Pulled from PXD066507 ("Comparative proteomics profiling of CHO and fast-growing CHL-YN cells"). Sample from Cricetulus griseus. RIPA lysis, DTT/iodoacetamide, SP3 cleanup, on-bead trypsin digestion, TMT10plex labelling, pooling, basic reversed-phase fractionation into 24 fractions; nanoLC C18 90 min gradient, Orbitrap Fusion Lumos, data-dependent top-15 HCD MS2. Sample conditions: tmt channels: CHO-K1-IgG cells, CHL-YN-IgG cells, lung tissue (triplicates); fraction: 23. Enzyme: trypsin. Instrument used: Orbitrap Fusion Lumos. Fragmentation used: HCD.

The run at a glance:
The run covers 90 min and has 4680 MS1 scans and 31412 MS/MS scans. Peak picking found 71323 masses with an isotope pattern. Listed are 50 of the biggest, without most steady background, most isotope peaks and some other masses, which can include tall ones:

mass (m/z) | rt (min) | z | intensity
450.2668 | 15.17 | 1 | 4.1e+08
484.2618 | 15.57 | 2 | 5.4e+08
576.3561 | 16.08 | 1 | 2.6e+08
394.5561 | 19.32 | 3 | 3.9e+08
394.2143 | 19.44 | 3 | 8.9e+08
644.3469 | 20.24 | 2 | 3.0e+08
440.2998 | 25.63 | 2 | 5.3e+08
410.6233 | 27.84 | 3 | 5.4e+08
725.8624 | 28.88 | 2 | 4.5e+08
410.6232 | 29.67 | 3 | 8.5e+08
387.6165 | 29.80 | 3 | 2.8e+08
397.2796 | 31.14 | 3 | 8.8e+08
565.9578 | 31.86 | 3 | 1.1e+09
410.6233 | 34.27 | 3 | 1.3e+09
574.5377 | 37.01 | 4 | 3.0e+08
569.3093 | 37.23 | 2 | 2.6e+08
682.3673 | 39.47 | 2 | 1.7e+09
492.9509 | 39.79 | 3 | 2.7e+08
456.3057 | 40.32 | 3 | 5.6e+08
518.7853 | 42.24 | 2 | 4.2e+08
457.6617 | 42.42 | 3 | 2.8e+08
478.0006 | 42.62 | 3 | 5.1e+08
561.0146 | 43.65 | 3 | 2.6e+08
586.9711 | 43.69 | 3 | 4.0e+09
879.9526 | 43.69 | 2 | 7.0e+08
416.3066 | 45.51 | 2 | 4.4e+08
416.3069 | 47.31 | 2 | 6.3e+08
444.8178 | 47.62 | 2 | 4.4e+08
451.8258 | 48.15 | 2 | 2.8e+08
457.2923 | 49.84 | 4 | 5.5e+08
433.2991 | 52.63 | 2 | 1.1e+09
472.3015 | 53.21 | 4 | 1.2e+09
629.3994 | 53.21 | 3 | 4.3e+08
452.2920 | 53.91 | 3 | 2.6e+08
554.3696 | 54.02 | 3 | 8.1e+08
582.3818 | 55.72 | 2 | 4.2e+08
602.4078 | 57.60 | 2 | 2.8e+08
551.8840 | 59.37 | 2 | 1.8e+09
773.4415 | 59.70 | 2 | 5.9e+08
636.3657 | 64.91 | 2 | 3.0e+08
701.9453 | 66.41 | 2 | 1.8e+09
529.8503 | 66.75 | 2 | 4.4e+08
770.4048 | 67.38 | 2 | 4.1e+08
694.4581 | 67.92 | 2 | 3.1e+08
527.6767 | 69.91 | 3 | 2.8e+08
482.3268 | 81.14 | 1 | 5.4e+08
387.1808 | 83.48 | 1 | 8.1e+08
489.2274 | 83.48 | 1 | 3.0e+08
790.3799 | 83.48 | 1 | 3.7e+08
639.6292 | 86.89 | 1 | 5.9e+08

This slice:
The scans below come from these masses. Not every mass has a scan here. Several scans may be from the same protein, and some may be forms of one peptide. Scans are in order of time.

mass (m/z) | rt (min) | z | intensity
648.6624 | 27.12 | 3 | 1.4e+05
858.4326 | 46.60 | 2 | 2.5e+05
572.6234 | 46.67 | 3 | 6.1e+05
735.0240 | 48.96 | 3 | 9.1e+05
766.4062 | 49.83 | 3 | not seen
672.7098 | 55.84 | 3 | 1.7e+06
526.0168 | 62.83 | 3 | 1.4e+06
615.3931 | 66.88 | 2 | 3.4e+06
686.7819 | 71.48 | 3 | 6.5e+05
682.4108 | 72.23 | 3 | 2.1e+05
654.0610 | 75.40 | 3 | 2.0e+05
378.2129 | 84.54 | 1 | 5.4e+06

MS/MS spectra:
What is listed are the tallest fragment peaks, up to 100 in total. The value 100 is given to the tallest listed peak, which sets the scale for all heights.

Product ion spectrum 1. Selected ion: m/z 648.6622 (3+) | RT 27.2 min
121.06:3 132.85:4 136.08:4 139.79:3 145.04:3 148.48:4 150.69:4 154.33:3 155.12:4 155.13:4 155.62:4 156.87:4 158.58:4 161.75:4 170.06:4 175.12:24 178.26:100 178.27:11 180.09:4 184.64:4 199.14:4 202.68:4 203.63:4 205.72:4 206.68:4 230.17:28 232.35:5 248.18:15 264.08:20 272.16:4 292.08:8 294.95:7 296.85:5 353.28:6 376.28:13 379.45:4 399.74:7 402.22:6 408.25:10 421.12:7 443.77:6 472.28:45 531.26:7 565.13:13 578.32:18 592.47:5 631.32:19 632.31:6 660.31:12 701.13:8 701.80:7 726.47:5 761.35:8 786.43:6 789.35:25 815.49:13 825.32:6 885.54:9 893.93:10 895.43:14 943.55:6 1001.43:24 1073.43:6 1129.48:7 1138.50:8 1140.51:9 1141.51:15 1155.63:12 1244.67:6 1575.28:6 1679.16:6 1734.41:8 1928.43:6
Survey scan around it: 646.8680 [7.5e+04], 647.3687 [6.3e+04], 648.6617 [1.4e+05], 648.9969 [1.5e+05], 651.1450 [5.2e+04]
Labelled peaks: 175.12 = y1, 815.49 = y5, 408.25 = y5++, 443.77 = y6++, 943.55 = y7, 472.28 = y7++, 1155.63 = y9, 578.32 = y9++, 402.22 = b2, 531.26 = b3, 660.31 = b4, 789.35 = b5, 1001.43 = b7, 1129.48 = b9, 399.74 = y5-NH3++, 632.31 = a4, 761.35 = a5, 230.17 = tag ion
Candidate: (tmt)-GDEEEPDGAPEK(tmt)GR - high

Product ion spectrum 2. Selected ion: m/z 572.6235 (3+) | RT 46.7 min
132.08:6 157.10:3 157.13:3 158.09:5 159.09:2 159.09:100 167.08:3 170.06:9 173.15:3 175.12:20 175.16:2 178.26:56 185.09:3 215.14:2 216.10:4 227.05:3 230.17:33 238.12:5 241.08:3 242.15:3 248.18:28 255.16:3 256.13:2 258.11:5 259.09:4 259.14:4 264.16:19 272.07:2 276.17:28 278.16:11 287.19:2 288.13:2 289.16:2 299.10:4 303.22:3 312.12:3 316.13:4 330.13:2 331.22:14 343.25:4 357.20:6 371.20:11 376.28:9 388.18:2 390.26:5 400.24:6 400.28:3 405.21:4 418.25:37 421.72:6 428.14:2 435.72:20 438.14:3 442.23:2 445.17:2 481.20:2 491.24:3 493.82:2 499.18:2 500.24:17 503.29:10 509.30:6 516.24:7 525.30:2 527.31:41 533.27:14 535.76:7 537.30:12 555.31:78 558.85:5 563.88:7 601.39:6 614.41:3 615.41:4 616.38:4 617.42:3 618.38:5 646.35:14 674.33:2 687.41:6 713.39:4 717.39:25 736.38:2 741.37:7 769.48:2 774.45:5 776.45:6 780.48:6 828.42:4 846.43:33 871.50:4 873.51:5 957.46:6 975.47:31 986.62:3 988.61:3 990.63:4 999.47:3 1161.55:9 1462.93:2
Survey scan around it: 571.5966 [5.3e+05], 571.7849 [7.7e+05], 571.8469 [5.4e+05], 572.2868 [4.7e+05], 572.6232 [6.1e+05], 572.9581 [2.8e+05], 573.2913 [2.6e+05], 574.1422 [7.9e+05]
Labelled peaks: 175.12 = y1, 276.17 = y2, 405.21 = y3, 533.27 = y4, 646.35 = y5, 717.39 = y6, 846.43 = y7, 975.47 = y8, 1161.55 = y9, 331.22 = b1, 418.25 = b2, 555.31 = b3, 278.16 = b3++, 371.20 = b4++, 435.72 = b5++, 999.47 = b6, 500.24 = b6++, 535.76 = b7++, 158.09 = y1-NH3, 259.14 = y2-NH3, 388.18 = y3-NH3, 516.24 = y4-NH3, 828.42 = y7-H2O, 957.46 = y8-H2O, 400.24 = b2-H2O, 537.30 = b3-H2O, 491.24 = b6-H2O++, 303.22 = a1, 390.26 = a2, 527.31 = a3, 241.08 = int(EE-H2O), 242.15 = int(IQ), 258.11 = int(QE), 259.09 = int(EE), 288.13 = int(WE-CO), 312.12 = int(EEA-H2O), 316.13 = int(WE), 330.13 = int(EEA), 442.23 = int(EAIQ), 445.17 = int(WEE), 159.09 = imm(W), 230.17 = tag ion
Candidate: (tmt)-TSHWEEAIQETR - high

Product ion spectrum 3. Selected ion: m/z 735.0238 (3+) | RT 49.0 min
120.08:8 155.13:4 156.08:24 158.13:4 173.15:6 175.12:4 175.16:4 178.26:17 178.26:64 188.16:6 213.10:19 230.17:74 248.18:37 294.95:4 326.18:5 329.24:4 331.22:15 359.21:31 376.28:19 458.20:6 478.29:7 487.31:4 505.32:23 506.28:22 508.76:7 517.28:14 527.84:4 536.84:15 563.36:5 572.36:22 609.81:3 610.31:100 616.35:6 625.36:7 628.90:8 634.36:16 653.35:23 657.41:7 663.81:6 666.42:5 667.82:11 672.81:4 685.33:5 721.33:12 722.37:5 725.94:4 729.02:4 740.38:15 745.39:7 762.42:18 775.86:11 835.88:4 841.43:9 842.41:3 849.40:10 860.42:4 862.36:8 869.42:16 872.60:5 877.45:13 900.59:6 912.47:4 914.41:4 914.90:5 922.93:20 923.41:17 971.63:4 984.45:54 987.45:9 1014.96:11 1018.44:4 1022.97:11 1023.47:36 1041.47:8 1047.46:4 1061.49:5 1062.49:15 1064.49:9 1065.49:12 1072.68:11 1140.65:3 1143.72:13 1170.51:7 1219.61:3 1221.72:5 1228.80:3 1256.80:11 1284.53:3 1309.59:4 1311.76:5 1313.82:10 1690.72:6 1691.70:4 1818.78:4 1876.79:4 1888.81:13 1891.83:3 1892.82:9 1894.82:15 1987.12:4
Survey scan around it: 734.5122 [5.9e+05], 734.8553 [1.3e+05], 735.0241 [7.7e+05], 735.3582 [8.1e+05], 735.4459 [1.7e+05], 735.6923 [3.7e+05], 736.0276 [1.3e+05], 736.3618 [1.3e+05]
Labelled peaks: 376.28 = y1, 505.32 = y2, 634.36 = y3, 762.42 = y4, 877.45 = y5, 517.28 = y6++, 1219.61 = y8, 610.31 = y8++, 667.82 = y9++, 775.86 = y11++, 849.40 = y12++, 922.93 = y13++, 359.21 = b1, 506.28 = b2, 653.35 = b3, 740.38 = b4, 869.42 = b5, 984.45 = b6, 1041.47 = b7, 1170.51 = b8, 663.81 = b9++, 721.33 = b10++, 914.41 = b13++, 487.31 = y2-H2O, 616.35 = y3-H2O, 745.39 = y4-NH3, 860.42 = y5-NH3, 508.76 = y6-NH3++, 722.37 = b4-H2O, 1023.47 = b7-H2O, 1309.59 = b9-NH3, 331.22 = a1, 478.29 = a2, 625.36 = a3, 841.43 = a5, 729.02 = precursor-H2O+++, 458.20 = int(DGER), 120.08 = imm(F), 230.17 = tag ion, 914.90 = b13++ iso1
Candidate: (tmt)-EFFSEDGERDQEEK(tmt) - high

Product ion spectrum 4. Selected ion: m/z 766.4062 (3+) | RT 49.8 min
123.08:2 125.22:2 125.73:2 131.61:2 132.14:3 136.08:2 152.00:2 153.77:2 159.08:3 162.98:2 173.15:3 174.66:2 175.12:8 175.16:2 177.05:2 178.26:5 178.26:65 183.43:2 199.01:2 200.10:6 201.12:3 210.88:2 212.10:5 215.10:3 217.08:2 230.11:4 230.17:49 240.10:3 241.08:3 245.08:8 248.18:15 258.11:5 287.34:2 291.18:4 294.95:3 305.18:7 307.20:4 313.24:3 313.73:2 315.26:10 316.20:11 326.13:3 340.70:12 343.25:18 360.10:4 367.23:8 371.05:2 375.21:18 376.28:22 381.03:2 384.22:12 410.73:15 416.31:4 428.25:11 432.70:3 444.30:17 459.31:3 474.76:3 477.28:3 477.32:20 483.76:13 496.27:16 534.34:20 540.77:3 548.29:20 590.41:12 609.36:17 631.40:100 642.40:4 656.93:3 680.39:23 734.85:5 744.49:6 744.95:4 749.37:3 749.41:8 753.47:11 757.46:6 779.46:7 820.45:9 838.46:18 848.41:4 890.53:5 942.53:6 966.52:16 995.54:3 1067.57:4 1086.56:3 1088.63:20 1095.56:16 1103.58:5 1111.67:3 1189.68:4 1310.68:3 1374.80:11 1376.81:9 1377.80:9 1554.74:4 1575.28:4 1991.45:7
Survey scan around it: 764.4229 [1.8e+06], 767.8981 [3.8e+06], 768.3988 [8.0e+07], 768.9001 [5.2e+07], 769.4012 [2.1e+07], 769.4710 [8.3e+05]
Labelled peaks: 376.28 = y1, 477.32 = y2, 534.34 = y3, 631.40 = y4, 316.20 = y4++, 744.49 = y5, 1103.58 = y8, 367.23 = b1, 496.27 = b2, 609.36 = b3, 305.18 = b3++, 680.39 = b4, 340.70 = b4++, 384.22 = b5++, 838.46 = b6, 966.52 = b7, 483.76 = b7++, 1095.56 = b8, 548.29 = b8++, 459.31 = y2-H2O, 307.20 = y4-H2O++, 1086.56 = y8-NH3, 749.41 = b5-H2O, 375.21 = b5-H2O++, 820.45 = b6-H2O, 410.73 = b6-H2O++, 474.76 = b7-H2O++, 1067.57 = a8, 159.08 = int(AS), 200.10 = int(AQ), 212.10 = int(ASA-H2O), 215.10 = int(VD), 217.08 = int(DE-CO), 230.11 = int(ASA), 240.10 = int(QE-H2O), 245.08 = int(DE), 258.11 = int(QE), 360.10 = int(DED), 230.17 = tag ion
Candidate: (tmt)-HELASAQEVDEDLPGTK(tmt) - high

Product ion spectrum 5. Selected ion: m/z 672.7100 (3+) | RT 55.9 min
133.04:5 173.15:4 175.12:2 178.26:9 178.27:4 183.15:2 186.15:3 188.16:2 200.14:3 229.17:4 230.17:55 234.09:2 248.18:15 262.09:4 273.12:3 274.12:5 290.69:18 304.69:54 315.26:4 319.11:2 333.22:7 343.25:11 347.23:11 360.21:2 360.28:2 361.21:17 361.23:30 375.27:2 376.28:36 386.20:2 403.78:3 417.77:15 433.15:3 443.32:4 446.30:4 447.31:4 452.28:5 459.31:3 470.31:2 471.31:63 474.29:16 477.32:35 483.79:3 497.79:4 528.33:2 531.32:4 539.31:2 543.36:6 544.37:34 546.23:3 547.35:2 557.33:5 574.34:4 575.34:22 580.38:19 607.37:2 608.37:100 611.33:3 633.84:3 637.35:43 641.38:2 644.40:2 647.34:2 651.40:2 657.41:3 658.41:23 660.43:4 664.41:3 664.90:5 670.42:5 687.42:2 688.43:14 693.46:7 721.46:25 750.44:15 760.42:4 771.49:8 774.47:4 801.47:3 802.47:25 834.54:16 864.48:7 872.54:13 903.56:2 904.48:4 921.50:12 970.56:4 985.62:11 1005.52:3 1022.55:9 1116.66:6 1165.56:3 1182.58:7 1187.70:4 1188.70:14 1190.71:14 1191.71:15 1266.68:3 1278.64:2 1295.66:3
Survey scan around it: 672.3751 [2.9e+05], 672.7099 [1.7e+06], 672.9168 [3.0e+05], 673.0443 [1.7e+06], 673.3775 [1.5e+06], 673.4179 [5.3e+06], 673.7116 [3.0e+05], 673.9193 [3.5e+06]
Labelled peaks: 376.28 = y1, 477.32 = y2, 637.35 = y3, 750.44 = y4, 864.48 = y5, 921.50 = y6, 1022.55 = y7, 1182.58 = y8, 1295.66 = y9, 343.25 = b1, 471.31 = b2, 608.37 = b3, 304.69 = b3++, 721.46 = b4, 361.23 = b4++, 834.54 = b5, 417.77 = b5++, 497.79 = b6++, 1266.68 = b9, 633.84 = b9++, 459.31 = y2-H2O, 904.48 = y6-NH3, 1005.52 = y7-NH3, 1165.56 = y8-NH3, 1278.64 = y9-NH3, 539.31 = b7-H2O++, 315.26 = a1, 443.32 = a2, 580.38 = a3, 693.46 = a4, 234.09 = int(C(cam)T-CO), 262.09 = int(C(cam)T), 273.12 = int(TGN), 274.12 = int(LC(cam)), 319.11 = int(C(cam)TG), 386.20 = int(TGNL), 433.15 = int(C(cam)TGN), 133.04 = imm(C(cam)), 230.17 = tag ion
Candidate: (tmt)-IQHILC(cam)TGNLC(cam)TK(tmt) - high
Another precursor seems to contribute: (tmt)-MLTINPAK(tmt), charge 2, m/z 673.42; its peaks: 447.31 = y2, 474.29 = b2, 544.37 = y3, 575.34 = b3, 658.41 = y4, 688.43 = b4, 771.49 = y5, 802.47 = b5, 872.54 = y6, 970.56 = b7, 985.62 = y7

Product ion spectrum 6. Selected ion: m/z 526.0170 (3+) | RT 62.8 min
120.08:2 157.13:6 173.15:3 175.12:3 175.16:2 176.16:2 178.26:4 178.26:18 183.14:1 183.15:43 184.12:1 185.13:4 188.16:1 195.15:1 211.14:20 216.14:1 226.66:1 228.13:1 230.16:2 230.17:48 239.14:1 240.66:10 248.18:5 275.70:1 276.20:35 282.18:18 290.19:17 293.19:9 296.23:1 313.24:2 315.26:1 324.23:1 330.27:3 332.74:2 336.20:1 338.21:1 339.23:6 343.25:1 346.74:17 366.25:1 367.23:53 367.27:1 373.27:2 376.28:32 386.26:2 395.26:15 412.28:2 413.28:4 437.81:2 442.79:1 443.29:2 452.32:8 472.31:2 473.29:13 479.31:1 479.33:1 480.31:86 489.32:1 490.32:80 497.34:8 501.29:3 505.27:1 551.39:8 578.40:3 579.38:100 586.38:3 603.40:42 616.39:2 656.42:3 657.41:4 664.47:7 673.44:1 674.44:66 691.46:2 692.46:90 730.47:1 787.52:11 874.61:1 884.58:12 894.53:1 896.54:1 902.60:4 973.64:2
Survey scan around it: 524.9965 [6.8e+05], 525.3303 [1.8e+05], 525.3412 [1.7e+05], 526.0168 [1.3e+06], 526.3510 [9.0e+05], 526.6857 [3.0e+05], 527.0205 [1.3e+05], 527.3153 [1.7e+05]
Labelled peaks: 376.28 = y1, 490.32 = y2, 603.40 = y3, 674.44 = y4, 787.52 = y5, 884.58 = y6, 442.79 = y6++, 366.25 = y8+++, 367.23 = b1, 184.12 = b1++, 480.31 = b2, 240.66 = b2++, 579.38 = b3, 290.19 = b3++, 692.46 = b4, 346.74 = b4++, 395.26 = b5++, 902.60 = b6, 973.64 = b7, 472.31 = y2-H2O, 473.29 = y2-NH3, 586.38 = y3-NH3, 657.41 = y4-NH3, 386.26 = b5-H2O++, 339.23 = a1, 452.32 = a2, 551.39 = a3, 664.47 = a4, 874.61 = a6, 157.13 = int(IA-CO), 183.15 = int(LP-CO), 185.13 = int(IA), 211.14 = int(LP), 228.13 = int(LN), 282.18 = int(PIA), 324.23 = int(LPI), 230.17 = tag ion
Candidate: (tmt)-HLVLPIALNK(tmt) - high

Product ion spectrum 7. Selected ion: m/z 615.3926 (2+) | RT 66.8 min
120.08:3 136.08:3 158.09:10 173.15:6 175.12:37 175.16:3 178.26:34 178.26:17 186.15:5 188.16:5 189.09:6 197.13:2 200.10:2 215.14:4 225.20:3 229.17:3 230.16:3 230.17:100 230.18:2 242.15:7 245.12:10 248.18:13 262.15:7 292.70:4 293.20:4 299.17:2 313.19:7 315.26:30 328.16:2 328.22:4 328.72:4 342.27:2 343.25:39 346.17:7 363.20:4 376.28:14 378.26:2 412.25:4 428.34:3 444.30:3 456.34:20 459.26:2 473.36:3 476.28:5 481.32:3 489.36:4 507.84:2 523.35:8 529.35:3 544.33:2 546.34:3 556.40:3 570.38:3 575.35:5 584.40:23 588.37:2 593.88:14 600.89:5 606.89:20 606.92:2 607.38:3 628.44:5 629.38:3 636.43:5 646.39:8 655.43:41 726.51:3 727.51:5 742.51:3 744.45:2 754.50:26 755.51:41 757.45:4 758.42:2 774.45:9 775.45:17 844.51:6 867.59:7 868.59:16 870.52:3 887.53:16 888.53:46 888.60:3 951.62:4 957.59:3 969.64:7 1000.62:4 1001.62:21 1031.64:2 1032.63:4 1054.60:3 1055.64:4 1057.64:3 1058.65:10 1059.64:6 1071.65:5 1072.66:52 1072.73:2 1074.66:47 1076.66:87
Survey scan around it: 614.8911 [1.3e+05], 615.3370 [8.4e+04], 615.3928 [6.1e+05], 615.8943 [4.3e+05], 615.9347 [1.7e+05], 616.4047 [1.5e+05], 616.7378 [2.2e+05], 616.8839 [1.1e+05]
Labelled peaks: 175.12 = y1, 262.15 = y2, 363.20 = y3, 476.28 = y4, 575.35 = y5, 646.39 = y6, 774.45 = y7, 887.53 = y8, 343.25 = b1, 456.34 = b2, 584.40 = b3, 655.43 = b4, 754.50 = b5, 867.59 = b6, 158.09 = y1-NH3, 245.12 = y2-NH3, 346.17 = y3-NH3, 459.26 = y4-NH3, 315.26 = a1, 428.34 = a2, 556.40 = a3, 726.51 = a5, 299.17 = int(QAV), 313.19 = int(LQA), 412.25 = int(LQAV), 230.17 = tag ion
Candidate: (tmt)-LLQAVLTSR - high

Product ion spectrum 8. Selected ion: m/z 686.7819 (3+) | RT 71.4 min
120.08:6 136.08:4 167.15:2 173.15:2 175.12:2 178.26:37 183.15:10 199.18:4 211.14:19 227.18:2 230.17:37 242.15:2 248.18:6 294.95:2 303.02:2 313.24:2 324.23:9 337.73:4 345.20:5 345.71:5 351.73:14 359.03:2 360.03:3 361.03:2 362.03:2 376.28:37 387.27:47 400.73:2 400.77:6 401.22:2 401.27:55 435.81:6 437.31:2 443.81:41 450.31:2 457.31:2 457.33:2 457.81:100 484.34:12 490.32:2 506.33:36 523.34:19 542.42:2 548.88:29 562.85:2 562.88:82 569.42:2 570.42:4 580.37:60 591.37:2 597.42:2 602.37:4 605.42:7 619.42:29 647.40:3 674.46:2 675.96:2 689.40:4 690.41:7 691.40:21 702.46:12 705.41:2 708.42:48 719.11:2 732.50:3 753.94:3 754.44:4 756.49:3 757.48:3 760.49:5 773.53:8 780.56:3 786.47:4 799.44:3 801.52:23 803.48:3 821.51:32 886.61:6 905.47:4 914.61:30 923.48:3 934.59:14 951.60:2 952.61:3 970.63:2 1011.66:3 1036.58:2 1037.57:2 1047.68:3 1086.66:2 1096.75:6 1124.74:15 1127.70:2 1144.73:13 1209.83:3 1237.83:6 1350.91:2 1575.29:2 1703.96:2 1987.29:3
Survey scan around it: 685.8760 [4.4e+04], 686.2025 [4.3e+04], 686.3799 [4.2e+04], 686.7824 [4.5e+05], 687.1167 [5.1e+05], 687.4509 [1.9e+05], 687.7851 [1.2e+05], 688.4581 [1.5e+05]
Labelled peaks: 376.28 = y1, 523.34 = y2, 580.37 = y3, 708.42 = y4, 821.51 = y5, 934.59 = y6, 1047.68 = y7, 1144.73 = y8, 345.20 = b1, 702.46 = b2, 351.73 = b2++, 801.52 = b3, 401.27 = b3++, 914.61 = b4, 457.81 = b4++, 1011.66 = b5, 506.33 = b5++, 1124.74 = b6, 562.88 = b6++, 1237.83 = b7, 619.42 = b7++, 1350.91 = b8, 675.96 = b8++, 690.41 = y4-H2O, 691.40 = y4-NH3, 1127.70 = y8-NH3, 674.46 = a2, 773.53 = a3, 886.61 = a4, 1096.75 = a6, 1209.83 = a7, 183.15 = int(IP-CO), 199.18 = int(LI-CO), 211.14 = int(IP), 227.18 = int(LI), 242.15 = int(IQ), 324.23 = int(IPL), 437.31 = int(IPLI), 457.33 = int(K(tmt)V), 570.42 = int(K(tmt)VI), 120.08 = imm(F), 230.17 = tag ion
Candidate: (tmt)-DK(tmt)VIPLIIQGFK(tmt) - high

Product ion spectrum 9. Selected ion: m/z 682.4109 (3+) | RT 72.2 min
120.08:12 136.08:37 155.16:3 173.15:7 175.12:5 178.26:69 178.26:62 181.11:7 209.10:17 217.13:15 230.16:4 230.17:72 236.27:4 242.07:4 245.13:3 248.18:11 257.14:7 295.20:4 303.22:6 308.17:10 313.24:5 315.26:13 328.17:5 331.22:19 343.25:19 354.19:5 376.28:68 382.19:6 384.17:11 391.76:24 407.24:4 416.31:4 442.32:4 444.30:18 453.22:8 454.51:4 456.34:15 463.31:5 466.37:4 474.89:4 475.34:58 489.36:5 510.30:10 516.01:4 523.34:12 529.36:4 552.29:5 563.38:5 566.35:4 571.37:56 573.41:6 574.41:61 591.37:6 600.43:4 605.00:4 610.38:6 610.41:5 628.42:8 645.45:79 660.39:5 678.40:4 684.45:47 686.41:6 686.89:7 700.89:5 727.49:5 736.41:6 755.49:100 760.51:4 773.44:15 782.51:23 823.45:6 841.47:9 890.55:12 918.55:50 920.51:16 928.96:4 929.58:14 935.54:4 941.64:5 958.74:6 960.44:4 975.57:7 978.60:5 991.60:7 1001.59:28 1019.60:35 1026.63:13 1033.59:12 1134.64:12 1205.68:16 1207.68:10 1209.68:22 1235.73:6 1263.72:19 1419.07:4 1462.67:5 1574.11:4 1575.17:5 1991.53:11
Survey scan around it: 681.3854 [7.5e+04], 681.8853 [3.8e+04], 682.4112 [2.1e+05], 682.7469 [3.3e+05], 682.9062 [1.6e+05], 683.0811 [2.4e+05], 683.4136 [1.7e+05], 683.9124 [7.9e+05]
Labelled peaks: 376.28 = y1, 475.34 = y2, 574.41 = y3, 645.45 = y4, 782.51 = y5, 391.76 = y5++, 929.58 = y6, 1026.63 = y7, 343.25 = b1, 456.34 = b2, 571.37 = b3, 684.45 = b4, 755.49 = b5, 918.55 = b6, 1019.60 = b7, 1263.72 = b9, 700.89 = b10++, 736.41 = b11++, 628.42 = y4-NH3, 1001.59 = b7-H2O, 315.26 = a1, 727.49 = a5, 890.55 = a6, 991.60 = a7, 1235.73 = a9, 181.11 = int(HA-CO), 209.10 = int(HA), 217.13 = int(PF-CO), 245.13 = int(PF), 308.17 = int(HAV), 382.19 = int(PFH), 407.24 = int(HAVV), 453.22 = int(PFHA), 552.29 = int(PFHAV), 120.08 = imm(F), 136.08 = imm(Y), 230.17 = tag ion
Candidate: (tmt)-LIDLAYTPFHAVVK(tmt) - high

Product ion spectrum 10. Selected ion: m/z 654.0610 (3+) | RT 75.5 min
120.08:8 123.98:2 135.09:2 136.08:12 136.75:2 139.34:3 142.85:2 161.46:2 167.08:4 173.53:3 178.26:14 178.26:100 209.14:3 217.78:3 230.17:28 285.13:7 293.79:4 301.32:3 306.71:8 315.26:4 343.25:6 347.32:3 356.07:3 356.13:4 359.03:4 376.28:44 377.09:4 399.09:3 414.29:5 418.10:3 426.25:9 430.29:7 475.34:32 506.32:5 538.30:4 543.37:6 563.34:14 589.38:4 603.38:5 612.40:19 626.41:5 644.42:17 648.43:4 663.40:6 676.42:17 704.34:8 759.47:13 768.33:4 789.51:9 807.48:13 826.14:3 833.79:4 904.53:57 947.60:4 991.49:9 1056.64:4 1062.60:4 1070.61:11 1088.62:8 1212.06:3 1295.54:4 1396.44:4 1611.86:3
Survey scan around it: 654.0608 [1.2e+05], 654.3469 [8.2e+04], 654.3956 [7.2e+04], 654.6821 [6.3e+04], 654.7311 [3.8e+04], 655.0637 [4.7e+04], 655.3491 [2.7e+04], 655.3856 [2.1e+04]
Labelled peaks: 376.28 = y1, 475.34 = y2, 612.40 = y3, 306.71 = y3++, 759.47 = y4, 1056.64 = y7, 343.25 = b1, 506.32 = b2, 563.34 = b3, 676.42 = b4, 789.51 = b5, 904.53 = b6, 1088.62 = b8, 1070.61 = b8-H2O, 315.26 = a1, 648.43 = a4, 285.13 = int(FH), 120.08 = imm(F), 136.08 = imm(Y), 230.17 = tag ion
Candidate: (tmt)-LYGLLDPSIFHVK(tmt) - high

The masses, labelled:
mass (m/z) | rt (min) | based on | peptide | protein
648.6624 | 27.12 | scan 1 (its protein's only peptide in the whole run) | (tmt)-GDEEEPDGAPEK(tmt)GR | Pawr (rests on one peptide)
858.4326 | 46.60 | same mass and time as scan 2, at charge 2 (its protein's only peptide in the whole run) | (tmt)-TSHWEEAIQETR | Nanp (rests on one peptide)
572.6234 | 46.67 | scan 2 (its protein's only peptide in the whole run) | (tmt)-TSHWEEAIQETR | Nanp (rests on one peptide)
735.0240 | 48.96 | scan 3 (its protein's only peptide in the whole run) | (tmt)-EFFSEDGERDQEEK(tmt) | edem (rests on one peptide)
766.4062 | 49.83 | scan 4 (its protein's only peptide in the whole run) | (tmt)-HELASAQEVDEDLPGTK(tmt) | Centrosomal protein of 164 kDa (G3IAK5) (rests on one peptide)
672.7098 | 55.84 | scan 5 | (tmt)-IQHILC(cam)TGNLC(cam)TK(tmt) | Vps29
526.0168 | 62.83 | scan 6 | (tmt)-HLVLPIALNK(tmt) | Ints14
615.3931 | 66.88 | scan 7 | (tmt)-LLQAVLTSR | Noc4l
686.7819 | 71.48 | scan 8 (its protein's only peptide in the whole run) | (tmt)-DK(tmt)VIPLIIQGFK(tmt) | Sephs1 (rests on one peptide)
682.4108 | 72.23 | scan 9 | (tmt)-LIDLAYTPFHAVVK(tmt) | Ints14
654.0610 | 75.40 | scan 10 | (tmt)-LYGLLDPSIFHVK(tmt) | Noc4l
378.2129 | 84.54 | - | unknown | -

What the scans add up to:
- Scans 6 and 9: 2 peptides of Integrator complex subunit 14 (Ints14, G3HUX8). These scans cover residues 204-217 and 271-280 of its 518 residues.
- Scans 7 and 10: 2 peptides of NOC4 like (Noc4l, A0A8C2QD60). These scans cover residues 17-25 and 330-342 of its 516 residues.